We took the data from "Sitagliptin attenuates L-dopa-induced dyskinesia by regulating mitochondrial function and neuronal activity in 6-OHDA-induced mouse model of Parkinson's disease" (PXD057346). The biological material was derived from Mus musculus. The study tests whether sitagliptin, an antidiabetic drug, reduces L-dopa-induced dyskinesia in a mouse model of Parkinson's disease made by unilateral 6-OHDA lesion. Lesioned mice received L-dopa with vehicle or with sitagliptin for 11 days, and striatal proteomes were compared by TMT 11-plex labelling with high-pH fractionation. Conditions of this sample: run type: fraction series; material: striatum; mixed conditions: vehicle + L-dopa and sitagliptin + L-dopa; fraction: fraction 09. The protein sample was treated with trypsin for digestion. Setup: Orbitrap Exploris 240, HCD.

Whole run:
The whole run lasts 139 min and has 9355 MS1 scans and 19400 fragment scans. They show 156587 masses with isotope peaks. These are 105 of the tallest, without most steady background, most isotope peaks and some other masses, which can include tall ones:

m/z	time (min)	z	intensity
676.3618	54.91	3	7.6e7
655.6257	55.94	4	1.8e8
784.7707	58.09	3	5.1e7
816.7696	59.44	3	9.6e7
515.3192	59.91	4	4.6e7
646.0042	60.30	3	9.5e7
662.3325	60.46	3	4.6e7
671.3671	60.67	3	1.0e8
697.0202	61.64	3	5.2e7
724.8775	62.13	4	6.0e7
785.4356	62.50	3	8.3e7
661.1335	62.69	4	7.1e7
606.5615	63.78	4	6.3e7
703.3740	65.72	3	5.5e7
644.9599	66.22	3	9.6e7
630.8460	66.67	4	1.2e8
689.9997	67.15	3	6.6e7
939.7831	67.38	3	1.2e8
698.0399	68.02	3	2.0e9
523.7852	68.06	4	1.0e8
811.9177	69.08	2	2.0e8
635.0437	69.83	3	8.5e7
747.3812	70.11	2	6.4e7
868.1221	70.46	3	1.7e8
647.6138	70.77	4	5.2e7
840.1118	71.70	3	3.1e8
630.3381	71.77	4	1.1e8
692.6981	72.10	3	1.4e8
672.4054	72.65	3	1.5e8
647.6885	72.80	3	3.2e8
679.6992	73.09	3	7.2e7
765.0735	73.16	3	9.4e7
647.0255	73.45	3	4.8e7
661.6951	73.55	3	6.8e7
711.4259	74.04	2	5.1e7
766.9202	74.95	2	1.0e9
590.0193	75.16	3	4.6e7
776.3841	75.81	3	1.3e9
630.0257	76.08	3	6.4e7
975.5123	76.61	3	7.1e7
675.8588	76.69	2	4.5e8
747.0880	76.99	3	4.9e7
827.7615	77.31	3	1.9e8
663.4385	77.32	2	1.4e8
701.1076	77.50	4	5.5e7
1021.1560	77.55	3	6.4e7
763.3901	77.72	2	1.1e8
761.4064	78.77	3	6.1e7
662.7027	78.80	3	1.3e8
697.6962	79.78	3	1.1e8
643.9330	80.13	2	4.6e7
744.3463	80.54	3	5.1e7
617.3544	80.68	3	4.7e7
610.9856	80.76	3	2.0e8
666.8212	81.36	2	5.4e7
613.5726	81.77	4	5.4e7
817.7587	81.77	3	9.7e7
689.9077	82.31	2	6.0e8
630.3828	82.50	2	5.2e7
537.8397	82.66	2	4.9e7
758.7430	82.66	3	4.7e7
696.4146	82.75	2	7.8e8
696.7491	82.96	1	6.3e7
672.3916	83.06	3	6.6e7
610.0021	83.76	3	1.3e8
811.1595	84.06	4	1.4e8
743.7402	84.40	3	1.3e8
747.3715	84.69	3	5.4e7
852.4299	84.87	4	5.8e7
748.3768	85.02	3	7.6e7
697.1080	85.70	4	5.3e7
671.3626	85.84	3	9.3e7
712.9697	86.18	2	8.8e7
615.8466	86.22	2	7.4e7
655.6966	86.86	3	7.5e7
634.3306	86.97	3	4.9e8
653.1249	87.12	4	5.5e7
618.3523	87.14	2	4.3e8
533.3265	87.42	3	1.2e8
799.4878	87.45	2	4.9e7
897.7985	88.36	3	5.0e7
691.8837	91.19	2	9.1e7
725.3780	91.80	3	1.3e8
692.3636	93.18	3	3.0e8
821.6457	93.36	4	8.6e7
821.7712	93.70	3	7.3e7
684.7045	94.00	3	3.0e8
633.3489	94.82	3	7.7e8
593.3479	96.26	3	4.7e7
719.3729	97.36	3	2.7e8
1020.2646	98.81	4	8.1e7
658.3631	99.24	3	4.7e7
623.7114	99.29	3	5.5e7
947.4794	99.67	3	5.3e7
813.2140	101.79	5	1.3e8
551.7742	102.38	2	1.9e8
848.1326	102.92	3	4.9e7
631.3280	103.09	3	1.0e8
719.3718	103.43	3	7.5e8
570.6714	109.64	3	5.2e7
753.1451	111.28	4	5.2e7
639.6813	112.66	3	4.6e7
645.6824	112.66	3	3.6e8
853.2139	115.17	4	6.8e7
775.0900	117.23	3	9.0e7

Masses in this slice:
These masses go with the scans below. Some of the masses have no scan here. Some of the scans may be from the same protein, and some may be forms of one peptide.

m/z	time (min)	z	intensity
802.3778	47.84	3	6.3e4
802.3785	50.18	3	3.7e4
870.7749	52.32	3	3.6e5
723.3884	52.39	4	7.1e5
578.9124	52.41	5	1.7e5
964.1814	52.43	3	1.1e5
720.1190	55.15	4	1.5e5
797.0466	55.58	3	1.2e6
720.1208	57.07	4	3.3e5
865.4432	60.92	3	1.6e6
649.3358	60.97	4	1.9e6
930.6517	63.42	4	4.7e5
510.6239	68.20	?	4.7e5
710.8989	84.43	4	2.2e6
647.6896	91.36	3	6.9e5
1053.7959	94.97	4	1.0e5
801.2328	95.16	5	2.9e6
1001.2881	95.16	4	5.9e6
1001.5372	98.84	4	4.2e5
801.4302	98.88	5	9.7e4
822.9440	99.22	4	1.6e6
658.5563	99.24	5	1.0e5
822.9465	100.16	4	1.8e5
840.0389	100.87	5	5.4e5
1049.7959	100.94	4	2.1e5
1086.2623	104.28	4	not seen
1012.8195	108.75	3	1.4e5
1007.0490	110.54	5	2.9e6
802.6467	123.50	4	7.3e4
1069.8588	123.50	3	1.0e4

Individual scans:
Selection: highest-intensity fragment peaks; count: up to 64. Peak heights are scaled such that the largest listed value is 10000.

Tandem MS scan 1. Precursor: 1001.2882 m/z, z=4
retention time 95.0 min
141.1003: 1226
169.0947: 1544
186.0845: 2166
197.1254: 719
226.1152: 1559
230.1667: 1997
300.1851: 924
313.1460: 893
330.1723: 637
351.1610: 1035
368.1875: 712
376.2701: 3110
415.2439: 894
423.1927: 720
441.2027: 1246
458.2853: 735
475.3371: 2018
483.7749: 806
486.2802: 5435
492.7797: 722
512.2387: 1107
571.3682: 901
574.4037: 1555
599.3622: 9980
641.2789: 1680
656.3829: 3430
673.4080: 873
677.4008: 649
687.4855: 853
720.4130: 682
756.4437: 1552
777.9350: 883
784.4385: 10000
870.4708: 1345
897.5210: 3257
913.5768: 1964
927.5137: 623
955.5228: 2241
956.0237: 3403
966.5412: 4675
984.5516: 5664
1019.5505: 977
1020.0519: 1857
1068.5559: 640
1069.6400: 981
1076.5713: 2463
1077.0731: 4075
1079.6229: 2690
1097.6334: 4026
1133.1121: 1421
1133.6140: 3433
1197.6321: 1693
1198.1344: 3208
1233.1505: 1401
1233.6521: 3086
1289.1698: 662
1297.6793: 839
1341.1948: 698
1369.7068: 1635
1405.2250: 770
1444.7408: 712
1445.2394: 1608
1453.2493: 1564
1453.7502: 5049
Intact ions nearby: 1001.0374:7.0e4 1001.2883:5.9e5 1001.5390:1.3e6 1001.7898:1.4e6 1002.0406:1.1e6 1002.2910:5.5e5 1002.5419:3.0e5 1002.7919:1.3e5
Candidates:
1) [+229.1629]-ANAIGQISLPAGSQAEINQGLWNSGPREPEIVVK[+229.1629] 0.99
Fragment matches: internal PA-CO (141.1003), internal PA (169.0947), internal NA (186.0845), internal PAG (226.1152), tag ion (230.1667), internal PAGS (313.1460), y1 (376.2701), b2 (415.2439), internal PAGSQ (441.2027), a3 (458.2853), y2 (475.3371), b3 (486.2802), internal REPE (512.2387), a4 (571.3682), y3 (574.4037), b4 (599.3622), b5 (656.3829), y4 (687.4855), y11++ (720.4130), a6 (756.4437), b6 (784.4385), y13++ (870.4708), b7 (897.5210), y6 (913.5768), y15++ (955.5228), y15++ M+1 (956.0237), b8-H2O (966.5412), b8 (984.5516), y16++ (1019.5505), y16++ M+1 (1020.0519), a9 (1069.6400), y17++ (1076.5713), y17++ M+1 (1077.0731), b9-H2O (1079.6229), b9 (1097.6334), y18++ (1133.1121), y18++ M+1 (1133.6140), y19++ (1197.6321), y19++ M+1 (1198.1344), y20++ (1233.1505), y20++ M+1 (1233.6521), y25-NH3++ (1444.7408), y25-NH3++ M+1 (1445.2394), y25++ (1453.2493), y25++ M+1 (1453.7502)

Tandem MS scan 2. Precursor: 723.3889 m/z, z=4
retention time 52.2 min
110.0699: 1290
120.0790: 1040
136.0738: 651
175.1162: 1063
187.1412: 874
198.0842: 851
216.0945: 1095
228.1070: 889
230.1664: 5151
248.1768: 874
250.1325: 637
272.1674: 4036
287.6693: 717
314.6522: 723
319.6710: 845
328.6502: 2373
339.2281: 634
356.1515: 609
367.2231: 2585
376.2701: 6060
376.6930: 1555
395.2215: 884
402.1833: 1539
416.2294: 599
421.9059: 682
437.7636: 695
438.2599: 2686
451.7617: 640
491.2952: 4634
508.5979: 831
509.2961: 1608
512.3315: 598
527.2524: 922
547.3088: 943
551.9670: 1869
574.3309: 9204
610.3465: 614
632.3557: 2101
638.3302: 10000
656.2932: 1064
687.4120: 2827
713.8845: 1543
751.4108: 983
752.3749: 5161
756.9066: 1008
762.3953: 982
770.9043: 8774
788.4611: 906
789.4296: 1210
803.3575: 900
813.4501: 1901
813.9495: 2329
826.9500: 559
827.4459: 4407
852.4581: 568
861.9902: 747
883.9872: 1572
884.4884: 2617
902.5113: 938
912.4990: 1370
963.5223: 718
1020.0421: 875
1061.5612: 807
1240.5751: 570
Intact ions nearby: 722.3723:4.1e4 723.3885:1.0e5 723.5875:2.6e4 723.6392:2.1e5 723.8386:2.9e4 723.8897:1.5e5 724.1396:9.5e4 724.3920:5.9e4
Candidates:
1) [+229.1629]-HAAENPGK[+229.1629]YNILGTNTIM[+15.9949]DK[+229.1629] 0.99
Fragment matches: immonium H (110.0699), immonium Y (136.0738), internal TN-H2O (198.0842), internal TN (216.0945), tag ion (230.1664), b4++ (319.6710), a1 (339.2281), b1 (367.2231), y1 (376.2701), b5++ (376.6930), b8+++ (421.9059), b2 (438.2599), y2 (491.2952), b3 (509.2961), internal PGK[+229.1629] (512.3315), b11+++ (551.9670), y3-CH4SO (574.3309), b8++ (632.3557), y3 (638.3302), y4-CH4SO (687.4120), b9++ (713.8845), y4 (751.4108), b5 (752.3749), b10-NH3++ (762.3953), b10++ (770.9043), y5-CH4SO (788.4611), internal PGK[+229.1629]YN (789.4296), b11++ (827.4459), y5 (852.4581), b12++ (883.9872), b12++ M+1 (884.4884), internal PGK[+229.1629]YNI (902.5113), b13++ (912.4990), b15++ (1020.0421), b16-H2O++ (1061.5612)

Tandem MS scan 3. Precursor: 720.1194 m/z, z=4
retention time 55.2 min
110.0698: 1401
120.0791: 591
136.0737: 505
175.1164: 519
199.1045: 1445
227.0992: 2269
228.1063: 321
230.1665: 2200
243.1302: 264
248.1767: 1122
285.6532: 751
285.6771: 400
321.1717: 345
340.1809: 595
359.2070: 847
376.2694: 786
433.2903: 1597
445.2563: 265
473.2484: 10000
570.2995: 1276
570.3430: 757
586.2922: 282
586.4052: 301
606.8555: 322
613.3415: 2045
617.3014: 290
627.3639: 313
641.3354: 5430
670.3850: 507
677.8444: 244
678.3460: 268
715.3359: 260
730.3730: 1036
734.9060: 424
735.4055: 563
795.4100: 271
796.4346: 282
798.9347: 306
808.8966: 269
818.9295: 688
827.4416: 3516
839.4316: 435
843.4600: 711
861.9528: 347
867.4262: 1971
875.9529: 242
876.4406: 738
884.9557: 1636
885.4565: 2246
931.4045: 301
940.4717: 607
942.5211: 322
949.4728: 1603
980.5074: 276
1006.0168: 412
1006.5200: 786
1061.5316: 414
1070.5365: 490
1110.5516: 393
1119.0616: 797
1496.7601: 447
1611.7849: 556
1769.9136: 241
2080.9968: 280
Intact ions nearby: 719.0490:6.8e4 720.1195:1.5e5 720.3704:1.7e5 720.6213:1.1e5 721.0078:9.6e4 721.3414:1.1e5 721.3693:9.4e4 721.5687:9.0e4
Candidates:
1) [+229.1629]-ENPAPELEN[+0.9840]GQEQLRVIC[+57.0215]HGK[+229.1629] 0.99
Fragment matches: immonium H (110.0698), internal PE-CO (199.1045), internal PE (227.0992), tag ion (230.1665), internal EL (243.1302), y3++ (285.6771), internal PEL (340.1809), b1 (359.2070), y1 (376.2694), y2 (433.2903), a2 (445.2563), b2 (473.2484), b3 (570.2995), y3 (570.3430), a4 (613.3415), b4 (641.3354), y9++ (670.3850), y4 (730.3730), y10++ (734.9060), y10++ M+1 (735.4055), y11++ (798.9347), y12-NH3++ (818.9295), y12++ (827.4416), a6 (839.4316), y5 (843.4600), b6 (867.4262), y13-H2O++ (875.9529), y13-NH3++ (876.4406), y13++ (884.9557), y13++ M+1 (885.4565), y14-H2O++ (940.4717), y6 (942.5211), y14++ (949.4728), b7 (980.5074), y15++ (1006.0168), y15++ M+1 (1006.5200), y16-H2O++ (1061.5316), y16++ (1070.5365), y17-NH3++ (1110.5516), y17++ (1119.0616)

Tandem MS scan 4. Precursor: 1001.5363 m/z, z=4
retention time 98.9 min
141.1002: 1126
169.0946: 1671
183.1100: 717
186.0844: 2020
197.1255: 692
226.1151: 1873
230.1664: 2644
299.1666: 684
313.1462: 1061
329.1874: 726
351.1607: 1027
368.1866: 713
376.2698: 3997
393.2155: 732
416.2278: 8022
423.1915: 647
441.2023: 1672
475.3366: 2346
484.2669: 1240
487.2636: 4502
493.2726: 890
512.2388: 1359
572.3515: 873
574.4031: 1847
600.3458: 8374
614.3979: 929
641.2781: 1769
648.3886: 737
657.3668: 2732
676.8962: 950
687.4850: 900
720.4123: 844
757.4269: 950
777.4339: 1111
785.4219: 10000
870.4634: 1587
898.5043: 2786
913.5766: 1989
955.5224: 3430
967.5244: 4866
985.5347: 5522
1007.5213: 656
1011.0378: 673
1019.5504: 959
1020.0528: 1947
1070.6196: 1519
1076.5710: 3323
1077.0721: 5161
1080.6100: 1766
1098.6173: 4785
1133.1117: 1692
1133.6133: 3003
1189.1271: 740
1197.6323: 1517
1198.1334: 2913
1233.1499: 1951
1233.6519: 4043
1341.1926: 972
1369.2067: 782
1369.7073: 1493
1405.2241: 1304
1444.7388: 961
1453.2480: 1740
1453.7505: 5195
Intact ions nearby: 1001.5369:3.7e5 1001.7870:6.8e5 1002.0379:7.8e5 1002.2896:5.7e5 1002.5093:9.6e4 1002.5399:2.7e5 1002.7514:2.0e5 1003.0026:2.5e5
Against scan 1, this peptide measures about 0.99 Da heavier. The peaks in common include that scan's y13++, y15++, y16++, y17++, y18++, y19++, y20++ and y25++. Moved by the same mass: scan 1's b2 to 416.2278, b3 to 487.2636, b4 to 600.3458, b5 to 657.3668, b6 to 785.4219.
Candidates:
1) [+229.1629]-AN[+0.9840]AIGQISLPAGSQAEINQGLWNSGPREPEIVVK[+229.1629] 0.98
Fragment matches: internal PA-CO (141.1002), internal PA (169.0946), internal GQ (186.0844), internal PAG (226.1151), tag ion (230.1664), internal IGQ (299.1666), internal PAGS (313.1462), y1 (376.2698), b2 (416.2278), internal PAGSQ (441.2023), y2 (475.3366), b3 (487.2636), internal REPE (512.2388), a4 (572.3515), y3 (574.4031), b4 (600.3458), y9++ (648.3886), b5 (657.3668), y10++ (676.8962), y4 (687.4850), y11++ (720.4123), a6 (757.4269), y12++ (777.4339), b6 (785.4219), y13++ (870.4634), b7 (898.5043), y6 (913.5766), y15++ (955.5224), b8-H2O (967.5244), b8 (985.5347), y16-NH3++ (1011.0378), y16++ (1019.5504), y16++ M+1 (1020.0528), a9 (1070.6196), y17++ (1076.5710), y17++ M+1 (1077.0721), b9-H2O (1080.6100), b9 (1098.6173), y18++ (1133.1117), y18++ M+1 (1133.6133), y19-NH3++ (1189.1271), y19++ (1197.6323), y19++ M+1 (1198.1334), y20++ (1233.1499), y20++ M+1 (1233.6519), y23++ (1369.2067), y23++ M+1 (1369.7073), y25-NH3++ (1444.7388), y25++ (1453.2480), y25++ M+1 (1453.7505)

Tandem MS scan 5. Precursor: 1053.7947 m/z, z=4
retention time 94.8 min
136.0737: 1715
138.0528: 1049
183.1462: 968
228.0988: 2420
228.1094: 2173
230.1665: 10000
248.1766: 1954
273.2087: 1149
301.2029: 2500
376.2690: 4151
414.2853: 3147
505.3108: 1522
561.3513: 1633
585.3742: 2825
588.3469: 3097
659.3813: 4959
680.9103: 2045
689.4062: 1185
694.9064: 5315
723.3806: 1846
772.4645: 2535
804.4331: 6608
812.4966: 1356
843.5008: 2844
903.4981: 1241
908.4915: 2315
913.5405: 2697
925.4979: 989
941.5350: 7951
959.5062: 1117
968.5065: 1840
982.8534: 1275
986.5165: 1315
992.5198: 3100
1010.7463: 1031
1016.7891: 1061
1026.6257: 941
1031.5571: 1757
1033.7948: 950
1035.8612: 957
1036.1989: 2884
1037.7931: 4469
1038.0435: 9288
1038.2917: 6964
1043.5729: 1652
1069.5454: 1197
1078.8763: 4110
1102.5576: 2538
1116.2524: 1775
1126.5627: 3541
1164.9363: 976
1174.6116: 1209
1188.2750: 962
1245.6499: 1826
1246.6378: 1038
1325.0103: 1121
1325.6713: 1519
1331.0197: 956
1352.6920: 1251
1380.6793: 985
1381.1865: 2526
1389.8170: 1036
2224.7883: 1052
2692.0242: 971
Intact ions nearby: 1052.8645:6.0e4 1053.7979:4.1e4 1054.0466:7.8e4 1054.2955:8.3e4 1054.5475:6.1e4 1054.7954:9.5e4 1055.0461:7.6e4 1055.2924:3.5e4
Candidates:
1) [+229.1629]-ALFQDVQK[+229.1629]PSQDEWGK[+229.1629]TQEAMEAALAM[+15.9949]EK[+229.1629] 0.98
Fragment matches: tag ion (230.1665), a1 (273.2087), b1 (301.2029), y1 (376.2690), b2 (414.2853), y2 (505.3108), b3 (561.3513), y3-CH4SO (588.3469), y4-CH4SO (659.3813), b4 (689.4062), b8++ (694.9064), y4 (723.3806), y5-CH4SO (772.4645), b5 (804.4331), y6-CH4SO (843.5008), b6 (903.4981), b12++ (908.4915), b18+++ (925.4979), b19+++ (968.5065), b7 (1031.5571), b21+++ (1035.8612), b21+++ M+1 (1036.1989), precursor-CH4SO++++ (1037.7931), precursor-CH4SO++++ M+1 (1038.0435), precursor-CH4SO++++ M+2 (1038.2917), y8-CH4SO (1043.5729), b22+++ (1078.8763), b23+++ (1102.5576), y9-CH4SO (1174.6116), y10-CH4SO (1245.6499)

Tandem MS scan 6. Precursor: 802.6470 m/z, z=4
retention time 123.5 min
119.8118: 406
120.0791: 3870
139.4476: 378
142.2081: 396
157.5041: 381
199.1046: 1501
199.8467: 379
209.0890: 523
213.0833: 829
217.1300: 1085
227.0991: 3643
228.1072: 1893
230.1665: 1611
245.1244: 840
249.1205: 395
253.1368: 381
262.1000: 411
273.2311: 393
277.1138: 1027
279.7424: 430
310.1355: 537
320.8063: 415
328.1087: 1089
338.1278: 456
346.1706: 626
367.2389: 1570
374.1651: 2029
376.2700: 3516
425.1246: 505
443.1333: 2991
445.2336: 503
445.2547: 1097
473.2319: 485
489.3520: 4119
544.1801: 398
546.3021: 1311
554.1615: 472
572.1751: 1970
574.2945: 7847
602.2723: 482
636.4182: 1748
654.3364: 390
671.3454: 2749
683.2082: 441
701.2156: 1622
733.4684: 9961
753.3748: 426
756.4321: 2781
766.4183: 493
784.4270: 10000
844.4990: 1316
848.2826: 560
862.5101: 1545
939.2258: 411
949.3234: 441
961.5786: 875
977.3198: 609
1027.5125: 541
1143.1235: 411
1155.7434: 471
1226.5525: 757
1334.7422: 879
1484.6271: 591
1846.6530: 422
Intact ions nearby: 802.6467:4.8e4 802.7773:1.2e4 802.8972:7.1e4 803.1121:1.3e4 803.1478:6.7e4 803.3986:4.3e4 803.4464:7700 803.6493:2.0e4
Candidates:
1) [+229.1629]-SQEPLPDDDEEFELPEFVEPFLK[+229.1629] 0.99
Fragment matches: immonium F (120.0791), internal EP-CO (199.1046), internal EP-H2O (209.0890), internal PD (213.0833), internal PF-CO (217.1300), internal EP (227.0991), tag ion (230.1665), internal PF (245.1244), internal EF-CO (249.1205), internal EF (277.1138), internal PDD (328.1087), y4++ (367.2389), internal PEF (374.1651), y1 (376.2700), internal PDDD (443.1333), b2 (445.2547), internal PEFV (473.2319), y2 (489.3520), a3 (546.3021), internal PDDDE (572.1751), b3 (574.2945), internal PEFVE (602.2723), y3 (636.4182), b4 (671.3454), internal PDDDEE (701.2156), y4 (733.4684), a5 (756.4321), b5-H2O (766.4183), b5 (784.4270), y5-H2O (844.4990), y5 (862.5101), y6 (961.5786), b9 (1226.5525), y9 (1334.7422), b11 (1484.6271)

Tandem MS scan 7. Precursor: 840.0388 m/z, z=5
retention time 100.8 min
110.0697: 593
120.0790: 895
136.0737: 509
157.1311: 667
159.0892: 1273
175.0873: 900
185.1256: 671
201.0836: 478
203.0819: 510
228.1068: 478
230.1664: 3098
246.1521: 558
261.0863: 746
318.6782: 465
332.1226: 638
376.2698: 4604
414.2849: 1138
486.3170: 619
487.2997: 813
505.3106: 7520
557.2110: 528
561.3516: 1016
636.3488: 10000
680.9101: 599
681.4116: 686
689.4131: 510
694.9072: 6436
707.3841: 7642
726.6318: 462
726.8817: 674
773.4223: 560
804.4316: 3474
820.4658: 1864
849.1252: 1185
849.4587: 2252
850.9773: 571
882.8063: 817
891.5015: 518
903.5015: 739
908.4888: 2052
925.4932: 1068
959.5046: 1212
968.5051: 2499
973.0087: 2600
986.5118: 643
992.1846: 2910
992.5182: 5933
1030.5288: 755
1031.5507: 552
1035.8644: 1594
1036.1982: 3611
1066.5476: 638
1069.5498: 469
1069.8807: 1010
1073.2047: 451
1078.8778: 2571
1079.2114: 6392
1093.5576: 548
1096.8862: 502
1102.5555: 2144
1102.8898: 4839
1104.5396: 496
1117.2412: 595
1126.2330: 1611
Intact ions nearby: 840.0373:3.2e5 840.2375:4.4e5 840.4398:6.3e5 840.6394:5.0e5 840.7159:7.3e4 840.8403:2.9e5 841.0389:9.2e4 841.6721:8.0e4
Compared with scan 5, the neutral mass is about 15.99 Da lighter. The peaks in common include scan 5's b12++, b18+++, b19+++, b21+++, b22+++, b23+++, y1 and y2. Moved by the same mass: scan 5's y4 to 707.3841.
Candidates:
1) [+229.1629]-ALFQDVQK[+229.1629]PSQDEWGK[+229.1629]TQEAMEAALAMEK[+229.1629] 0.99
Fragment matches: immonium F (120.0790), internal AL-CO (157.1311), immonium W (159.0892), internal AM-CO (175.0873), internal AL (185.1256), internal EA (201.0836), internal AM (203.0819), tag ion (230.1664), internal ME (261.0863), y3++ (318.6782), internal EAM (332.1226), y1 (376.2698), b2 (414.2849), internal QK[+229.1629] (486.3170), y2-H2O (487.2997), y2 (505.3106), internal PSQDE (557.2110), b3 (561.3516), y3 (636.3488), b4 (689.4131), b8++ (694.9072), y4 (707.3841), b5 (804.4316), y5 (820.4658), b16+++ (849.1252), b16+++ M+1 (849.4587), b11++ (850.9773), b17+++ (882.8063), y6 (891.5015), b6 (903.5015), b12++ (908.4888), b18+++ (925.4932), b19+++ (968.5051), b13++ (973.0087), b20+++ (992.1846), b20+++ M+1 (992.5182), b7 (1031.5507), b21+++ (1035.8644), b21+++ M+1 (1036.1982), b22+++ (1078.8778), b22+++ M+1 (1079.2114), b23+++ (1102.5555), b23+++ M+1 (1102.8898), b24+++ (1126.2330)

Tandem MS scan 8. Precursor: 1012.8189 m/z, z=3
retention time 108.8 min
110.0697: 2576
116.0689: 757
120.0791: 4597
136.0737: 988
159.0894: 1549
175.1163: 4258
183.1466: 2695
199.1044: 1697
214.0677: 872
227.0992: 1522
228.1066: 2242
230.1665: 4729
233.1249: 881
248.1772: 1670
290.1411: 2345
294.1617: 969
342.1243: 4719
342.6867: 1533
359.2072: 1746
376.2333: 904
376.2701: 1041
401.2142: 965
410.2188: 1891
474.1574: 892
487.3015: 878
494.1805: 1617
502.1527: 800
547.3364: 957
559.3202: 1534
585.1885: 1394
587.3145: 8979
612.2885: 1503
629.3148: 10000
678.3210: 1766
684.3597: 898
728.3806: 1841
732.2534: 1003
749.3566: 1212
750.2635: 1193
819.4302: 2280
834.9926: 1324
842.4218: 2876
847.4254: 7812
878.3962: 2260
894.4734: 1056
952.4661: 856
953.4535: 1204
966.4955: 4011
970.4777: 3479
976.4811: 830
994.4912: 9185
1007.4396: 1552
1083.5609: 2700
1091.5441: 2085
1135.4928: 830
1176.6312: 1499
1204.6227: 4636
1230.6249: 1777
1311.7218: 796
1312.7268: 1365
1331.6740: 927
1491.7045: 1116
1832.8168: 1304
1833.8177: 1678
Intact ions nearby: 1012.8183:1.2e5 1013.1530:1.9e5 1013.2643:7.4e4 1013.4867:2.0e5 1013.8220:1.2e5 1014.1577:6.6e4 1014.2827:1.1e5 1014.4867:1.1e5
Candidates:
1) [+229.1629]-EK[+100.0160]PYFPIPEDC[+57.0215]TFIQNVPLEDR 0.90
Fragment matches: immonium F (120.0791), immonium Y (136.0737), y1 (175.1163), internal PE-CO (199.1044), internal PE (227.0992), tag ion (230.1665), y2 (290.1411), b2++ (294.1617), internal PED (342.1243), b3++ (342.6867), b1 (359.2072), internal PEDC[+57.0215] (502.1527), a2 (559.3202), b2 (587.3145), y5-NH3 (612.2885), y5 (629.3148), b3 (684.3597), y6 (728.3806), internal PEDC[+57.0215]TF (750.2635), a4 (819.4302), y7 (842.4218), b4 (847.4254), y8-H2O (952.4661), y8-NH3 (953.4535), a5 (966.4955), y8 (970.4777), b5-H2O (976.4811), b5 (994.4912), y9 (1083.5609), b6 (1091.5441), a7 (1176.6312), b7 (1204.6227), y10 (1230.6249), y11 (1331.6740), y12 (1491.7045), y15 (1832.8168), y15 M+1 (1833.8177)

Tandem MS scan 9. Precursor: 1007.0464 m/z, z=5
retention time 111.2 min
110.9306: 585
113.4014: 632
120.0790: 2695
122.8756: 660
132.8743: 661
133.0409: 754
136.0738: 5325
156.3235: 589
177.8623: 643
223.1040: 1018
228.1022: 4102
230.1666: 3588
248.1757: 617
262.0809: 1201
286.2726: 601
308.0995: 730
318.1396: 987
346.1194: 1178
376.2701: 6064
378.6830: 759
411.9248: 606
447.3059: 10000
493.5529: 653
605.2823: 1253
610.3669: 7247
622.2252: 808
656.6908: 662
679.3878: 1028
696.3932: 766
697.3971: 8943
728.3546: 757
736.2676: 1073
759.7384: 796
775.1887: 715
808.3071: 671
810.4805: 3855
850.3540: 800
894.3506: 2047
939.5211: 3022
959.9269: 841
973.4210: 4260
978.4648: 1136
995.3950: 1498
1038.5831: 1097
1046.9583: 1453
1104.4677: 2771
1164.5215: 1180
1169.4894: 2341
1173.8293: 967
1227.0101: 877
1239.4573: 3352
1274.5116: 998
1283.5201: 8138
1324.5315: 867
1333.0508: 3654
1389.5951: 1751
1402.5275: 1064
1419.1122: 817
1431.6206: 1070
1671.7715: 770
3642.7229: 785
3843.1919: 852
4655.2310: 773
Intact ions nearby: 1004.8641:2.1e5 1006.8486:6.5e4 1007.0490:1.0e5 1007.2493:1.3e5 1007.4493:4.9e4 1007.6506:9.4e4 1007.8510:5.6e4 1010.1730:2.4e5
Candidates:
1) [+229.1629]-TC[+57.0215]NC[+57.0215]ETEDYGEK[+229.1629]FDENDVITC[+57.0215]FANFETDEVELSYAK[+229.1629] selected as M+1 0.60
2) [+229.1629]-TC[+57.0215]NC[+57.0215]ETEDYGEK[+229.1629]FDENDVITC[+57.0215]FAN[+0.9840]FETDEVELSYAK[+229.1629] 0.35
The extra dalton could be deamidation or an isotope peak.
Fragment matches (best match): immonium F (120.0790), immonium C(cam) (133.0409), immonium Y (136.0738), tag ion (230.1666), internal TC[+57.0215] (262.0809), internal C[+57.0215]F (308.0995), internal TED (346.1194), y1 (376.2701), y2 (447.3059), b3 (605.2823), y3 (610.3669), y4-H2O (679.3878), y4 (697.3971), y5 (810.4805), b5 (894.3506), y6 (939.5211), b12++ (973.4210), b6 (995.3950), y7 (1038.5831), b13++ (1046.9583), b14++ (1104.4677), b8 (1239.4573), b17-H2O++ (1274.5116), b17++ (1283.5201), b18-NH3++ (1324.5315), b18++ (1333.0508), b19++ (1389.5951), b9 (1402.5275)

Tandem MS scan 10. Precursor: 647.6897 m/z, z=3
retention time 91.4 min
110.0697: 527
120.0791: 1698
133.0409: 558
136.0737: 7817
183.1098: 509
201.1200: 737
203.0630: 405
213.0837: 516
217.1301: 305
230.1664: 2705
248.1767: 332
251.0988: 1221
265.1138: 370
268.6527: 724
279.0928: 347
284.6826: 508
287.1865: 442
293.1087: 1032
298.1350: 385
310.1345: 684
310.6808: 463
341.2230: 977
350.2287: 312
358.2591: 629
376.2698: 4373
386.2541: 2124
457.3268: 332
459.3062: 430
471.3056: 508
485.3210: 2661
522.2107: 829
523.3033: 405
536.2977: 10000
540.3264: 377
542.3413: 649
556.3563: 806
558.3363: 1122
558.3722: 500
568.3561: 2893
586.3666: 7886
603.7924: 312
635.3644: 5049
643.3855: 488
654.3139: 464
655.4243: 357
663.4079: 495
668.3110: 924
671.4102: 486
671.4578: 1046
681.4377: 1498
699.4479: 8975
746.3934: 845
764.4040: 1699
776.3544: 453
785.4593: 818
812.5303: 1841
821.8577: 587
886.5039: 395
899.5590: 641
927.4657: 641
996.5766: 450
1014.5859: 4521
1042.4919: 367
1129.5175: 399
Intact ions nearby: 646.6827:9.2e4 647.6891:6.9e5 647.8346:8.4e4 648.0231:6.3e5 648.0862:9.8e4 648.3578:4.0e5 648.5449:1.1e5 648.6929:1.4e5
Candidates:
1) [+229.1629]-GVVTLLSDYEVC[+57.0215]K[+229.1629] 0.99
Fragment matches: immonium C(cam) (133.0409), immonium Y (136.0737), internal VT-H2O (183.1098), internal VT (201.1200), internal SD (203.0630), tag ion (230.1664), internal DY-CO (251.0988), internal YE-CO (265.1138), y2++ (268.6527), internal DY (279.0928), b1 (287.1865), internal YE (293.1087), a2 (358.2591), y1 (376.2698), b2 (386.2541), a3 (457.3268), b3 (485.3210), y2 (536.2977), a4 (558.3722), b4-H2O (568.3561), b4 (586.3666), y3 (635.3644), a5 (671.4578), b5-H2O (681.4377), b5 (699.4479), y4-H2O (746.3934), y4 (764.4040), b6 (812.5303), b7 (899.5590), y5 (927.4657), b8-H2O (996.5766), b8 (1014.5859), y6 (1042.4919), y7 (1129.5175)

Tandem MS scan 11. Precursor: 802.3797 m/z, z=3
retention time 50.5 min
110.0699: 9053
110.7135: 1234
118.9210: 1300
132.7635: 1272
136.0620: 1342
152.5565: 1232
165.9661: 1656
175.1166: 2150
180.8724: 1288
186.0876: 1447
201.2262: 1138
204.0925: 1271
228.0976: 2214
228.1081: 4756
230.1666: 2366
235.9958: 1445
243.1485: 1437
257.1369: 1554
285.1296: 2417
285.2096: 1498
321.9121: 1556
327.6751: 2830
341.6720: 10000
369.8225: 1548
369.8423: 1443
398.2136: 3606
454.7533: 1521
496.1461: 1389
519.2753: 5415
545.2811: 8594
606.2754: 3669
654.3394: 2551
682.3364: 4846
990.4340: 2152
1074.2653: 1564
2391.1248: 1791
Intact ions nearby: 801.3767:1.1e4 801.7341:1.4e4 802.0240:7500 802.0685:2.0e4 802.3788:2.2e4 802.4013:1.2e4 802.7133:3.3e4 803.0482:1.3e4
Candidates:
1) [+229.1629]-GSGNHLLELSNSM[+15.9949]VDSQESR 0.90
Fragment matches: immonium H (110.0699), y1 (175.1166), tag ion (230.1666), b5++ (341.6720), b6++ (398.2136), b7++ (454.7533), b8++ (519.2753), b4 (545.2811), y5 (606.2754), a5 (654.3394), b5 (682.3364), y9-CH4SO (990.4340)

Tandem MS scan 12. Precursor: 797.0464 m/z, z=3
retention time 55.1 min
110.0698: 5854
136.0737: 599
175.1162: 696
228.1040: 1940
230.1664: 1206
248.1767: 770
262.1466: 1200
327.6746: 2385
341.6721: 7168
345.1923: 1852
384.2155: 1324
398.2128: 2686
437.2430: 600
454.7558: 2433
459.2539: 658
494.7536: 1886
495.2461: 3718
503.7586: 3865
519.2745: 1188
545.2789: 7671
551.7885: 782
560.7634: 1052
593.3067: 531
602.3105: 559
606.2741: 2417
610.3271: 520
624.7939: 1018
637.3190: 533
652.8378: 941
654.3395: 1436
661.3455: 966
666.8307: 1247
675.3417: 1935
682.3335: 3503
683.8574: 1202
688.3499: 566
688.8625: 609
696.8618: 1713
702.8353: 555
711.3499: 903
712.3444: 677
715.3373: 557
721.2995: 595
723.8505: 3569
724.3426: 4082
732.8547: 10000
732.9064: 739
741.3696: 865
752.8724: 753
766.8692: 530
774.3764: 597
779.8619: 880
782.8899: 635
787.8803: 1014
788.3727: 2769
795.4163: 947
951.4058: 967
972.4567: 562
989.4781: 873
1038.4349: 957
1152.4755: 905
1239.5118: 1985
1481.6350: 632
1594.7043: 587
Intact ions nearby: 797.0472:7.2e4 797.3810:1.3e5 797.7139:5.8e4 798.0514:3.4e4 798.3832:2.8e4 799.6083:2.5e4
Against scan 11, the neutral mass is about 16.00 Da lighter. The peaks in common include scan 11's b4, b5, b5++, b6++, b7++, b8++, y1 and y5.
Candidates:
1) [+229.1629]-GSGNHLLELSNSMVDSQESR 0.99
Fragment matches: immonium H (110.0698), y1 (175.1162), tag ion (230.1664), y2 (262.1466), b5++ (341.6721), b6++ (398.2128), b7++ (454.7558), b8++ (519.2745), b4 (545.2789), y5 (606.2741), b10-H2O++ (610.3271), a5 (654.3395), b5 (682.3335), b12-NH3++ (711.3499), y6 (721.2995), b6 (795.4163), y8 (951.4058), y9 (1038.4349), y10 (1152.4755), y11 (1239.5118), y13 (1481.6350), y14 (1594.7043)

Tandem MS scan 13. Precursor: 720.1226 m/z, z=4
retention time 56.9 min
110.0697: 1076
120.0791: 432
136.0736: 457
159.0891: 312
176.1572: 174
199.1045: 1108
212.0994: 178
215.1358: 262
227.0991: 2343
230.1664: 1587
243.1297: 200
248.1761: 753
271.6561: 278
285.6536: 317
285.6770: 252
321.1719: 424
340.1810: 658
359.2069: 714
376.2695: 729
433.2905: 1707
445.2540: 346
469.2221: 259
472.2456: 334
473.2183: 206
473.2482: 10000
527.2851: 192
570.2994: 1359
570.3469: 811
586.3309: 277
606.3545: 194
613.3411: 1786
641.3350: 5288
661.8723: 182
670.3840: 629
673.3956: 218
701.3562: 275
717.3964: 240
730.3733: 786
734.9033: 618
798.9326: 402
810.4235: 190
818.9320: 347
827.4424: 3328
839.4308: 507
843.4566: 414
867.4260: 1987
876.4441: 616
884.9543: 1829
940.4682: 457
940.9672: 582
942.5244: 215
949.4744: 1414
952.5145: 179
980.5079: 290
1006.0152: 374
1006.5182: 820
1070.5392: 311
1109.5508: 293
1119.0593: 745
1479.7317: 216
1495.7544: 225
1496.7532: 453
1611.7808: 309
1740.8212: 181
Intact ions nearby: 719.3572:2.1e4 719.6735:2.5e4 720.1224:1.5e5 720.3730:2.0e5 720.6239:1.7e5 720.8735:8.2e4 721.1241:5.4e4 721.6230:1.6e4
The same precursor as scan 3, but 2 min later. Recurring here: scan 3's y10++, y11++, y12++, y13++, y14++, y15++, y16++ and y17++.
Candidates:
1) [+229.1629]-ENPAPELEN[+0.9840]GQEQLRVIC[+57.0215]HGK[+229.1629] 0.99
Fragment matches: immonium H (110.0697), internal PE-CO (199.1045), internal NP (212.0994), internal EL-CO (215.1358), internal PE (227.0991), tag ion (230.1664), internal EL (243.1297), y3++ (285.6770), internal PEL (340.1810), b1 (359.2069), y1 (376.2695), y2 (433.2905), a2 (445.2540), internal PELE (469.2221), b2 (473.2482), internal EQLR (527.2851), b3 (570.2994), y3 (570.3469), y8++ (606.3545), a4 (613.3411), b4 (641.3350), y9-NH3++ (661.8723), y9++ (670.3840), y4 (730.3733), y10++ (734.9033), y11++ (798.9326), y12-NH3++ (818.9320), y12++ (827.4424), a6 (839.4308), y5 (843.4566), b6 (867.4260), y13-NH3++ (876.4441), y13++ (884.9543), y14-H2O++ (940.4682), y14-NH3++ (940.9672), y6 (942.5244), y14++ (949.4744), a7 (952.5145), b7 (980.5079), y15++ (1006.0152), y15++ M+1 (1006.5182), y16++ (1070.5392), b8 (1109.5508), y17++ (1119.0593)

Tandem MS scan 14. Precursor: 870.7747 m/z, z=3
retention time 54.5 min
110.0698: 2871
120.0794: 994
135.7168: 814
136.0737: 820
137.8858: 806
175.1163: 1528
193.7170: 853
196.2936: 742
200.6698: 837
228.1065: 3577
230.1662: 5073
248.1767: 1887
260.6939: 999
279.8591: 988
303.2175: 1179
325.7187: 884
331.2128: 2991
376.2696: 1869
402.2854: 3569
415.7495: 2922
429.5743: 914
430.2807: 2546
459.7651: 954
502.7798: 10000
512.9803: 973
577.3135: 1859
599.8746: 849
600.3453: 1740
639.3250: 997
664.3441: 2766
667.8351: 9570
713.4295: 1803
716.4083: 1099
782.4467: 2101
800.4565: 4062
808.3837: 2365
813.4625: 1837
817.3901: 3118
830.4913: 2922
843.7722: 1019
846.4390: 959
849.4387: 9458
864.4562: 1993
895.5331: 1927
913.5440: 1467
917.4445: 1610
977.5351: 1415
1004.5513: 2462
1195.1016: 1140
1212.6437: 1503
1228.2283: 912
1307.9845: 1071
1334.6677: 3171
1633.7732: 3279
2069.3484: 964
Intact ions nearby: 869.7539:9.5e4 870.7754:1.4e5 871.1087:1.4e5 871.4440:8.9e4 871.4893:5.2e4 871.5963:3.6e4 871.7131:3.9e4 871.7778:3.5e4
Candidates:
1) [+229.1629]-TVM[+15.9949]SLSLPSDGTGDSSPGSGK[+229.1629]R 0.99
Fragment matches: y1 (175.1163), tag ion (230.1662), a1 (303.2175), b1 (331.2128), a2 (402.2854), y6++ (415.7495), b2 (430.2807), y8++ (502.7798), b3 (577.3135), b4-CH4SO (600.3453), y11++ (639.3250), b4 (664.3441), y12++ (667.8351), b5-CH4SO (713.4295), y5-NH3 (716.4083), b6-CH4SO (800.4565), y15-H2O++ (808.3837), y6-NH3 (813.4625), y15++ (817.3901), y6 (830.4913), b6-H2O (846.4390), precursor-CH4SO+++ (849.4387), b6 (864.4562), b7-CH4SO (913.5440), y17++ (917.4445), b7 (977.5351), y8 (1004.5513), b10-CH4SO (1212.6437), y12 (1334.6677), y15 (1633.7732)

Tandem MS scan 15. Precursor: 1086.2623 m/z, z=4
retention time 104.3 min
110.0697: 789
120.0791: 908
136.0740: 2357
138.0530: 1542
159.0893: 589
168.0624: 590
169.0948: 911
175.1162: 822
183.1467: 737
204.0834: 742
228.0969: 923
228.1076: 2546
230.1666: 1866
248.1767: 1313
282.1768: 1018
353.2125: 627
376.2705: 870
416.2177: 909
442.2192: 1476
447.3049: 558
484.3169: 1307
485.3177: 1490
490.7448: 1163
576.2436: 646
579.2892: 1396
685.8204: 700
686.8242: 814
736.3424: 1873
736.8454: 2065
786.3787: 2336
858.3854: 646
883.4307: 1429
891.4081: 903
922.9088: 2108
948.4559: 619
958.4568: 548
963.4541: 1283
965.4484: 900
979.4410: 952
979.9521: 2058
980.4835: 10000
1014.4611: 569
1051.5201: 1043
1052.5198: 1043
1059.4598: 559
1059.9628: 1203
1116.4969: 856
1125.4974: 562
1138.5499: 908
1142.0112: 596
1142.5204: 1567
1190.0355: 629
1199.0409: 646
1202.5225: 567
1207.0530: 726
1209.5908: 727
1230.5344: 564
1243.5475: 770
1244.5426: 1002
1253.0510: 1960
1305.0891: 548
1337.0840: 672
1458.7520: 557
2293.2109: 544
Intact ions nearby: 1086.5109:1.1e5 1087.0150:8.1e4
Candidates:
1) [+229.1629]-SFDTRYNQETPM[+15.9949]EIC[+57.0215]LN[+0.9840]GTPALAYLASAPPPLC[+57.0215]PSGR selected as M+1 0.45
2) something else 0.55
Fragment matches: immonium F (120.0791), immonium Y (136.0740), internal PA (169.0948), y1 (175.1162), tag ion (230.1666), internal PAL (282.1768), internal PALA (353.2125), y4 (416.2177), y8++ (442.2192), y9++ (490.7448), y5 (576.2436), b3 (579.2892), b9++ (685.8204), b10++ (736.3424), b10++ M+1 (736.8454), y7 (786.3787), b12++ (858.3854), y8 (883.4307), b13++ (922.9088), y9-NH3 (963.4541), b14++ (979.4410), y9 (980.4835), y10 (1051.5201), y10 M+1 (1052.5198), b15++ (1059.4598), b15++ M+1 (1059.9628), y11 (1138.5499), y12 (1209.5908), b19-H2O++ (1243.5475)

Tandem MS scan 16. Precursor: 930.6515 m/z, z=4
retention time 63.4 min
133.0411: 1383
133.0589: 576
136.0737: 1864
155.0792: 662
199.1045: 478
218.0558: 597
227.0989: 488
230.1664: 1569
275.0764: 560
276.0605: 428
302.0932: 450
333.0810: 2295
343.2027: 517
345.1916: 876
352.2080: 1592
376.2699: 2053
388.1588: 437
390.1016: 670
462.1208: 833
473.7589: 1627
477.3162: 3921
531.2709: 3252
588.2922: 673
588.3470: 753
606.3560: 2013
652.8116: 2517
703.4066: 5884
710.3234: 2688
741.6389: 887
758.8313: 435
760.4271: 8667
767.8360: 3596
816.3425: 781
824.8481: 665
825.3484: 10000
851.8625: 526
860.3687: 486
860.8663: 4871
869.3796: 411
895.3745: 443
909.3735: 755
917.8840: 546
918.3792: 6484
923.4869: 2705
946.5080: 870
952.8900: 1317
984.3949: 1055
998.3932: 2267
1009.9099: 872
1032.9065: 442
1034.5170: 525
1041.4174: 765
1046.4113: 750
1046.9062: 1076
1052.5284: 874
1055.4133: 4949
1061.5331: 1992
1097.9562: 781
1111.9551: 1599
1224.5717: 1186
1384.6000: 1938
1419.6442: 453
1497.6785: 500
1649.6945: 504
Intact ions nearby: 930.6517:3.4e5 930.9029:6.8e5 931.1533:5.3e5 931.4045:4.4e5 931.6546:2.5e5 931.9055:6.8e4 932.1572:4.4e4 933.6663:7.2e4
Candidates:
1) [+229.1629]-DK[+229.1629]EDDGGEDDDAN[+0.9840]C[+57.0215]NLIC[+57.0215]GDEYGPETK[+229.1629] 0.90
2) [+229.1629]-DK[+229.1629]EDDGGEDDDANC[+57.0215]N[+0.9840]LIC[+57.0215]GDEYGPETK[+229.1629] 0.05
The doubt is over which residue is modified.
Fragment matches (best match): immonium C(cam) (133.0411), immonium Y (136.0737), internal GP (155.0792), internal PE-CO (199.1045), internal C[+57.0215]G (218.0558), internal PE (227.0989), tag ion (230.1664), internal C[+57.0215]N (275.0764), internal N[+0.9840]C[+57.0215] (276.0605), internal GED (302.0932), internal C[+57.0215]GD (333.0810), y4-H2O++ (343.2027), b1 (345.1916), y4++ (352.2080), y1 (376.2699), internal C[+57.0215]NL (388.1588), internal N[+0.9840]C[+57.0215]N (390.1016), internal DAN[+0.9840]C[+57.0215] (462.1208), b4++ (473.7589), y2 (477.3162), b5++ (531.2709), b7++ (588.2922), y3-H2O (588.3470), y3 (606.3560), b8++ (652.8116), y4 (703.4066), b9++ (710.3234), b10-H2O++ (758.8313), y5 (760.4271), b10++ (767.8360), b11-H2O++ (816.3425), b11++ (825.3484), b12-H2O++ (851.8625), b12++ (860.8663), b13-H2O++ (909.3735), b13++ (918.3792), y6 (923.4869), b4 (946.5080), b14++ (998.3932), y7-H2O (1034.5170), b15-H2O++ (1046.4113), b15-NH3++ (1046.9062), y7 (1052.5284), b15++ (1055.4133), b5 (1061.5331), b16++ (1111.9551), y9 (1224.5717), y10 (1384.6000), b9 (1419.6442), y11 (1497.6785), b11 (1649.6945)

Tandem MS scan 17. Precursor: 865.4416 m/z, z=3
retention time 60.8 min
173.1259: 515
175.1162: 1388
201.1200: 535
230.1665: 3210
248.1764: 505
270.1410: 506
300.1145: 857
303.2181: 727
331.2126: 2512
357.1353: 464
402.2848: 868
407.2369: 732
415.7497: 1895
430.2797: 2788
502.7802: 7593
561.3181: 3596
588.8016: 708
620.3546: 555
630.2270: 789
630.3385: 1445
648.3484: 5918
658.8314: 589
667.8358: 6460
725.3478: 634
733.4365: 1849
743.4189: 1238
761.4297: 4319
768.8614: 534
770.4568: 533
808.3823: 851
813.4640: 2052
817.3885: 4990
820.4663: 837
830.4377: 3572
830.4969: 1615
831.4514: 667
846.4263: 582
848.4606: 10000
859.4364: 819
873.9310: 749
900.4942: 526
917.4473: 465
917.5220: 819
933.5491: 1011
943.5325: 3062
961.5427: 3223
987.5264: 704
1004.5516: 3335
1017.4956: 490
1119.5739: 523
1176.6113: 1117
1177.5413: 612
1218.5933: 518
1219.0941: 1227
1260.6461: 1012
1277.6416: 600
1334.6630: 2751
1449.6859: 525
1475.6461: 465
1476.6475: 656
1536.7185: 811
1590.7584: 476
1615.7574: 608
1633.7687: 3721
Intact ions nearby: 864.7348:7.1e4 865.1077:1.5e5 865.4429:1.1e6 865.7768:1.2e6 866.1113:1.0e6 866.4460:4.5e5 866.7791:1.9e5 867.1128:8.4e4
Against scan 14, this peptide measures about 16.00 Da lighter. Shared peaks include that scan's y6++, y8, y8++, y12, y12++, y15, y15++ and y17++. Shifted by that mass: scan 14's b3 to 561.3181, b4 to 648.3484, b6 to 848.4606, b7 to 961.5427.
Candidates:
1) [+229.1629]-TVMSLSLPSDGTGDSSPGSGK[+229.1629]R 0.99
Fragment matches: internal SL-CO (173.1259), y1 (175.1162), internal SL (201.1200), tag ion (230.1665), internal PSD (300.1145), a1 (303.2181), b1 (331.2126), internal PSDG (357.1353), a2 (402.2848), y6-NH3++ (407.2369), y6++ (415.7497), b2 (430.2797), y8++ (502.7802), b3 (561.3181), y10++ (588.8016), a4 (620.3546), b4-H2O (630.3385), b4 (648.3484), y12-H2O++ (658.8314), y12++ (667.8358), y13++ (725.3478), y5 (733.4365), b5-H2O (743.4189), b5 (761.4297), y14++ (768.8614), y15-H2O++ (808.3823), y6-NH3 (813.4640), y15++ (817.3885), a6 (820.4663), y6 (830.4969), b6 (848.4606), precursor-H2O+++ (859.4364), y16++ (873.9310), y7-NH3 (900.4942), y17++ (917.4473), y7 (917.5220), a7 (933.5491), b7-H2O (943.5325), b7 (961.5427), y8-NH3 (987.5264), y8 (1004.5516), y19++ (1017.4956), y9 (1119.5739), b10 (1260.6461), y11 (1277.6416), y12 (1334.6630), y13 (1449.6859), y14 (1536.7185), b14 (1590.7584), y15-H2O (1615.7574), y15 (1633.7687)

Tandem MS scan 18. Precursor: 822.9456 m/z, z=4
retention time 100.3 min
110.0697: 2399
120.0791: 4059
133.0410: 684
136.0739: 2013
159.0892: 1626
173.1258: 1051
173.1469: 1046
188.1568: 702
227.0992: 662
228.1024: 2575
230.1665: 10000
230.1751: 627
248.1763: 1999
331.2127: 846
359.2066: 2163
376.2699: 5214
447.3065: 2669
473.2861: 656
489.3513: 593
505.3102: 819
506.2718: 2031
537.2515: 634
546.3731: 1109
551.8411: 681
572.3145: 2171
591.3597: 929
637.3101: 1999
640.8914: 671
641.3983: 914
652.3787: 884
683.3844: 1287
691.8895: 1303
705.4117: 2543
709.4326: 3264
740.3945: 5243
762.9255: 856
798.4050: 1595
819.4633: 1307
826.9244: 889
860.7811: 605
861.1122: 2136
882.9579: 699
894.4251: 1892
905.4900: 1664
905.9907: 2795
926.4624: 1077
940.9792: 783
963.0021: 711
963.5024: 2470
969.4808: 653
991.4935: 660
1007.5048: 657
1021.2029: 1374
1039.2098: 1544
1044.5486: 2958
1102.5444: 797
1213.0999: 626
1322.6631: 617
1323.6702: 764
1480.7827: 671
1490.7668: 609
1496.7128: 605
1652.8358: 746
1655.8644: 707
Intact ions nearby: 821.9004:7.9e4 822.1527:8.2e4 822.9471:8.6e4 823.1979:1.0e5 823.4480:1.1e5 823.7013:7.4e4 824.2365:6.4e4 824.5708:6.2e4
Candidates:
1) [+229.1629]-EFMWALK[+229.1629]N[+0.9840]GDLDEVK[+229.1629]DYVAK[+229.1629] 0.99
Fragment matches: immonium F (120.0791), immonium Y (136.0739), immonium W (159.0892), tag ion (230.1665), a1 (331.2127), b1 (359.2066), y1 (376.2699), y2 (447.3065), internal K[+229.1629]N[+0.9840] (473.2861), b2 (506.2718), y3 (546.3731), y6++ (591.3597), b3 (637.3101), y7++ (640.8914), y7++ M+1 (641.3983), y8++ (705.4117), y4 (709.4326), b8++ (740.3945), y9++ (762.9255), y10++ (819.4633), b16+++ (860.7811), b11++ (882.9579), b5 (894.4251), y12++ (905.4900), y12++ M+1 (905.9907), y13++ (963.0021), b6 (1007.5048)

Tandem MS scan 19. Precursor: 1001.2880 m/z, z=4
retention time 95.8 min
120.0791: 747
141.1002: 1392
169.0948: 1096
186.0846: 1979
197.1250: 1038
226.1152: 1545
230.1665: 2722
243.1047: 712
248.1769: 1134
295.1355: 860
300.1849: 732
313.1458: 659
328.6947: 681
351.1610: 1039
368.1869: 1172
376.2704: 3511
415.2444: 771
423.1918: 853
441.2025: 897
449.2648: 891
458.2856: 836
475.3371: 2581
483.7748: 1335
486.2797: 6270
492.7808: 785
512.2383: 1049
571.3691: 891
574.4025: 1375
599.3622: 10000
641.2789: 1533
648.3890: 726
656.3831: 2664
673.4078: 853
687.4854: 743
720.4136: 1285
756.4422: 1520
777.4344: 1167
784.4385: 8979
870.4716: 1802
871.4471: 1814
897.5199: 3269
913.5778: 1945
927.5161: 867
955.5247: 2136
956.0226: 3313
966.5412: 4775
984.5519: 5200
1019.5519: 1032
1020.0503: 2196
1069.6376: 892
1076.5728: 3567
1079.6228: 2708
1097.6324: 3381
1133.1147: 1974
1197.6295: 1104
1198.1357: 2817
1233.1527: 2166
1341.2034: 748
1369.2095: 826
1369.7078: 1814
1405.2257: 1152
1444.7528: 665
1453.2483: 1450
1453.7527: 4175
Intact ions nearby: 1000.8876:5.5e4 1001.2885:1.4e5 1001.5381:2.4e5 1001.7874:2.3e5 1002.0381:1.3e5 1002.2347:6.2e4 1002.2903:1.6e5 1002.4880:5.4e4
The same precursor as scan 1. Recurring here: scan 1's y13++, y15++, y16++, y17++, y18++, y19++, y20++ and y25++.
Candidates:
1) [+229.1629]-ANAIGQISLPAGSQAEINQGLWNSGPREPEIVVK[+229.1629] 0.99
Fragment matches: internal PA-CO (141.1002), internal PA (169.0948), internal NA (186.0846), internal PAG (226.1152), tag ion (230.1665), internal NQ (243.1047), internal PAGS (313.1458), y1 (376.2704), b2 (415.2444), internal PAGSQ (441.2025), a3 (458.2856), y2 (475.3371), b3 (486.2797), internal REPE (512.2383), a4 (571.3691), y3 (574.4025), b4 (599.3622), y9++ (648.3890), b5 (656.3831), y4 (687.4854), y11++ (720.4136), a6 (756.4422), y12++ (777.4344), b6 (784.4385), y13++ (870.4716), b7 (897.5199), y6 (913.5778), y15++ (955.5247), y15++ M+1 (956.0226), b8-H2O (966.5412), b8 (984.5519), y16++ (1019.5519), y16++ M+1 (1020.0503), a9 (1069.6376), y17++ (1076.5728), b9-H2O (1079.6228), b9 (1097.6324), y18++ (1133.1147), y19++ (1197.6295), y19++ M+1 (1198.1357), y20++ (1233.1527), y23++ (1369.2095), y23++ M+1 (1369.7078), y25++ (1453.2483), y25++ M+1 (1453.7527)

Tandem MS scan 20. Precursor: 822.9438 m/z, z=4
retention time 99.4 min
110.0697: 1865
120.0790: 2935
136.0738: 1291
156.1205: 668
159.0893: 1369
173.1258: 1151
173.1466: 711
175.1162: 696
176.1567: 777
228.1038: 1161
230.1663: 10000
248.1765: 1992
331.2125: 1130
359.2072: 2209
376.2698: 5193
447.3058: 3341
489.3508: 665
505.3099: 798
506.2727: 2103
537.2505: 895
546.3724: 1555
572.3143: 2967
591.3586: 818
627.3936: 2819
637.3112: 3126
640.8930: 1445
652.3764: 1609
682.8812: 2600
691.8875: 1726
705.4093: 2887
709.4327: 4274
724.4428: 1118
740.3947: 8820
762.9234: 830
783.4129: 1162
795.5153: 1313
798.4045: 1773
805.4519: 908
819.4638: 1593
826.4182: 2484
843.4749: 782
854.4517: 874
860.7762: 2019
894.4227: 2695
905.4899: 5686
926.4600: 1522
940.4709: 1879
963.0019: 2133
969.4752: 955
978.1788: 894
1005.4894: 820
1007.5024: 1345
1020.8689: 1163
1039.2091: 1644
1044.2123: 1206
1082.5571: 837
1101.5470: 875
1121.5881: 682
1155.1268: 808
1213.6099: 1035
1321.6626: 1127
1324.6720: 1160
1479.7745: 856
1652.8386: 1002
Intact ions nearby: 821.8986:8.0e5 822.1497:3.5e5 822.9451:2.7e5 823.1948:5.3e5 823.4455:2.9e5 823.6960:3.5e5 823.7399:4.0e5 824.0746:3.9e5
The same precursor as scan 18. Recurring here: scan 18's y4, y6++, y7++, y8++, y9++, y10++, y12++ and y13++.
Candidates:
1) [+229.1629]-EFMWALK[+229.1629]N[+0.9840]GDLDEVK[+229.1629]DYVAK[+229.1629] 0.99
Fragment matches: immonium F (120.0790), immonium Y (136.0738), immonium W (159.0893), tag ion (230.1663), a1 (331.2125), b1 (359.2072), y1 (376.2698), y2 (447.3058), b2 (506.2727), y3 (546.3724), y6++ (591.3586), b3 (637.3112), y7++ (640.8930), b7++ (682.8812), y8++ (705.4093), y4 (709.4327), b8++ (740.3947), y9++ (762.9234), y10++ (819.4638), b10++ (826.4182), b16+++ (860.7762), b5 (894.4227), y12++ (905.4899), b12++ (940.4709), y13++ (963.0019), b6 (1007.5024), b8 (1479.7745)

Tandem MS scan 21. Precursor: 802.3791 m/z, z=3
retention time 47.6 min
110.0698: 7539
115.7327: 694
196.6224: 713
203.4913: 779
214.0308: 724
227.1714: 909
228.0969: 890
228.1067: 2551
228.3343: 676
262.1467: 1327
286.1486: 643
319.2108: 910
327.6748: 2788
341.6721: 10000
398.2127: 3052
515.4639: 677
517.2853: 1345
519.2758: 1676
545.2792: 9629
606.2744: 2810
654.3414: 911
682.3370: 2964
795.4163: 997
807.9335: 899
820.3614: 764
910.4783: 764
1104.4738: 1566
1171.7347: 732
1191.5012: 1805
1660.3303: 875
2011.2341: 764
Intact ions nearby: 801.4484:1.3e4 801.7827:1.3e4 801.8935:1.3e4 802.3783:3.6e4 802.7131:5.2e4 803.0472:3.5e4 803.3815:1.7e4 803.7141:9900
The same precursor as scan 11, but 3 min earlier. The peaks in common include scan 11's b4, b5, b5++, b6++, b8++ and y5.
Candidates:
1) [+229.1629]-GSGNHLLELSNSM[+15.9949]VDSQESR 0.90
Fragment matches: immonium H (110.0698), internal LL (227.1714), y2 (262.1467), b5++ (341.6721), b6++ (398.2127), a4 (517.2853), b8++ (519.2758), b4 (545.2792), y5 (606.2744), a5 (654.3414), b5 (682.3370), b6 (795.4163), y7 (820.3614), y10-CH4SO (1104.4738), y11-CH4SO (1191.5012)

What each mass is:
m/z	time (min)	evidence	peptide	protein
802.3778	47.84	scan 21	[+229.1629]-GSGNHLLELSNSM[+15.9949]VDSQESR	Gprin3
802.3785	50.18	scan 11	[+229.1629]-GSGNHLLELSNSM[+15.9949]VDSQESR	Gprin3
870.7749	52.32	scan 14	[+229.1629]-TVM[+15.9949]SLSLPSDGTGDSSPGSGK[+229.1629]R	Gprin3
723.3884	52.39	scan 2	[+229.1629]-HAAENPGK[+229.1629]YNILGTNTIM[+15.9949]DK[+229.1629]	Hnrnpu
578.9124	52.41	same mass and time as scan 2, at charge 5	[+229.1629]-HAAENPGK[+229.1629]YNILGTNTIM[+15.9949]DK[+229.1629]	Hnrnpu
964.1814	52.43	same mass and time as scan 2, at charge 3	[+229.1629]-HAAENPGK[+229.1629]YNILGTNTIM[+15.9949]DK[+229.1629]	Hnrnpu
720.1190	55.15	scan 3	[+229.1629]-ENPAPELEN[+0.9840]GQEQLRVIC[+57.0215]HGK[+229.1629]	Gprin3
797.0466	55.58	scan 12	[+229.1629]-GSGNHLLELSNSMVDSQESR	Gprin3
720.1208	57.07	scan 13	[+229.1629]-ENPAPELEN[+0.9840]GQEQLRVIC[+57.0215]HGK[+229.1629]	Gprin3
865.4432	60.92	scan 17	[+229.1629]-TVMSLSLPSDGTGDSSPGSGK[+229.1629]R	Gprin3
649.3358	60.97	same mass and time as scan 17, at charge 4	[+229.1629]-TVMSLSLPSDGTGDSSPGSGK[+229.1629]R	Gprin3
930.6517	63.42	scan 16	[+229.1629]-DK[+229.1629]EDDGGEDDDAN[+0.9840]C[+57.0215]NLIC[+57.0215]GDEYGPETK[+229.1629] (site uncertain)	Dhx9
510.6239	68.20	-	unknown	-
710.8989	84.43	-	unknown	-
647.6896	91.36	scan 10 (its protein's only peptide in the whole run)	[+229.1629]-GVVTLLSDYEVC[+57.0215]K[+229.1629]	Mrto4 (rests on one peptide)
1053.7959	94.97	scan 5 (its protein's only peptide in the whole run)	[+229.1629]-ALFQDVQK[+229.1629]PSQDEWGK[+229.1629]TQEAMEAALAM[+15.9949]EK[+229.1629]	Ftl1 (rests on one peptide)
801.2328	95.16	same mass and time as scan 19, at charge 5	[+229.1629]-ANAIGQISLPAGSQAEINQGLWNSGPREPEIVVK[+229.1629]	Gprin3
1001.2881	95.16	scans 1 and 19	[+229.1629]-ANAIGQISLPAGSQAEINQGLWNSGPREPEIVVK[+229.1629]	Gprin3
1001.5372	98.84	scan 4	[+229.1629]-AN[+0.9840]AIGQISLPAGSQAEINQGLWNSGPREPEIVVK[+229.1629]	Gprin3
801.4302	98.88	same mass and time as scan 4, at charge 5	[+229.1629]-AN[+0.9840]AIGQISLPAGSQAEINQGLWNSGPREPEIVVK[+229.1629]	Gprin3
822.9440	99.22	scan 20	[+229.1629]-EFMWALK[+229.1629]N[+0.9840]GDLDEVK[+229.1629]DYVAK[+229.1629]	Mtpn
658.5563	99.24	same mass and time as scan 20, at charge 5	[+229.1629]-EFMWALK[+229.1629]N[+0.9840]GDLDEVK[+229.1629]DYVAK[+229.1629]	Mtpn
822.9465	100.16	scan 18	[+229.1629]-EFMWALK[+229.1629]N[+0.9840]GDLDEVK[+229.1629]DYVAK[+229.1629]	Mtpn
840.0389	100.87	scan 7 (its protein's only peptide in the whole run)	[+229.1629]-ALFQDVQK[+229.1629]PSQDEWGK[+229.1629]TQEAMEAALAMEK[+229.1629]	Ftl1 (rests on one peptide)
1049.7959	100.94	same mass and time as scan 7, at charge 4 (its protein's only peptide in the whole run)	[+229.1629]-ALFQDVQK[+229.1629]PSQDEWGK[+229.1629]TQEAMEAALAMEK[+229.1629]	Ftl1 (rests on one peptide)
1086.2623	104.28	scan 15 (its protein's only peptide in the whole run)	[+229.1629]-SFDTRYNQETPM[+15.9949]EIC[+57.0215]LN[+0.9840]GTPALAYLASAPPPLC[+57.0215]PSGR selected as M+1 (only a guess)	Pld3, if the peptide is right (rests on one peptide)
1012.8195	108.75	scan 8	[+229.1629]-EK[+100.0160]PYFPIPEDC[+57.0215]TFIQNVPLEDR	Hnrnpu
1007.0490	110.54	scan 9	[+229.1629]-TC[+57.0215]NC[+57.0215]ETEDYGEK[+229.1629]FDENDVITC[+57.0215]FANFETDEVELSYAK[+229.1629] selected as M+1 (uncertain)	Hnrnpu
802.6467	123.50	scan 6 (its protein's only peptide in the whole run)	[+229.1629]-SQEPLPDDDEEFELPEFVEPFLK[+229.1629]	Prpf8 (rests on one peptide)
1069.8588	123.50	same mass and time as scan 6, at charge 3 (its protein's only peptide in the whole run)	[+229.1629]-SQEPLPDDDEEFELPEFVEPFLK[+229.1629]	Prpf8 (rests on one peptide)

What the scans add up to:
- Scans 1, 3, 4, 11, 12, 13, 14, 17, 19 and 21: 4 peptides of G protein-regulated inducer of neurite outgrowth 3 (Gprin3, Q8BWS5). These scans cover residues 337-377, 454-487 and 590-611 of its 763 residues.
- Scans 2, 8 and 9: 3 peptides of Heterogeneous nuclear ribonucleoprotein U (Hnrnpu, Q8VEK3). These scans cover residues 364-399, 439-460 and 493-512 of its 800 residues.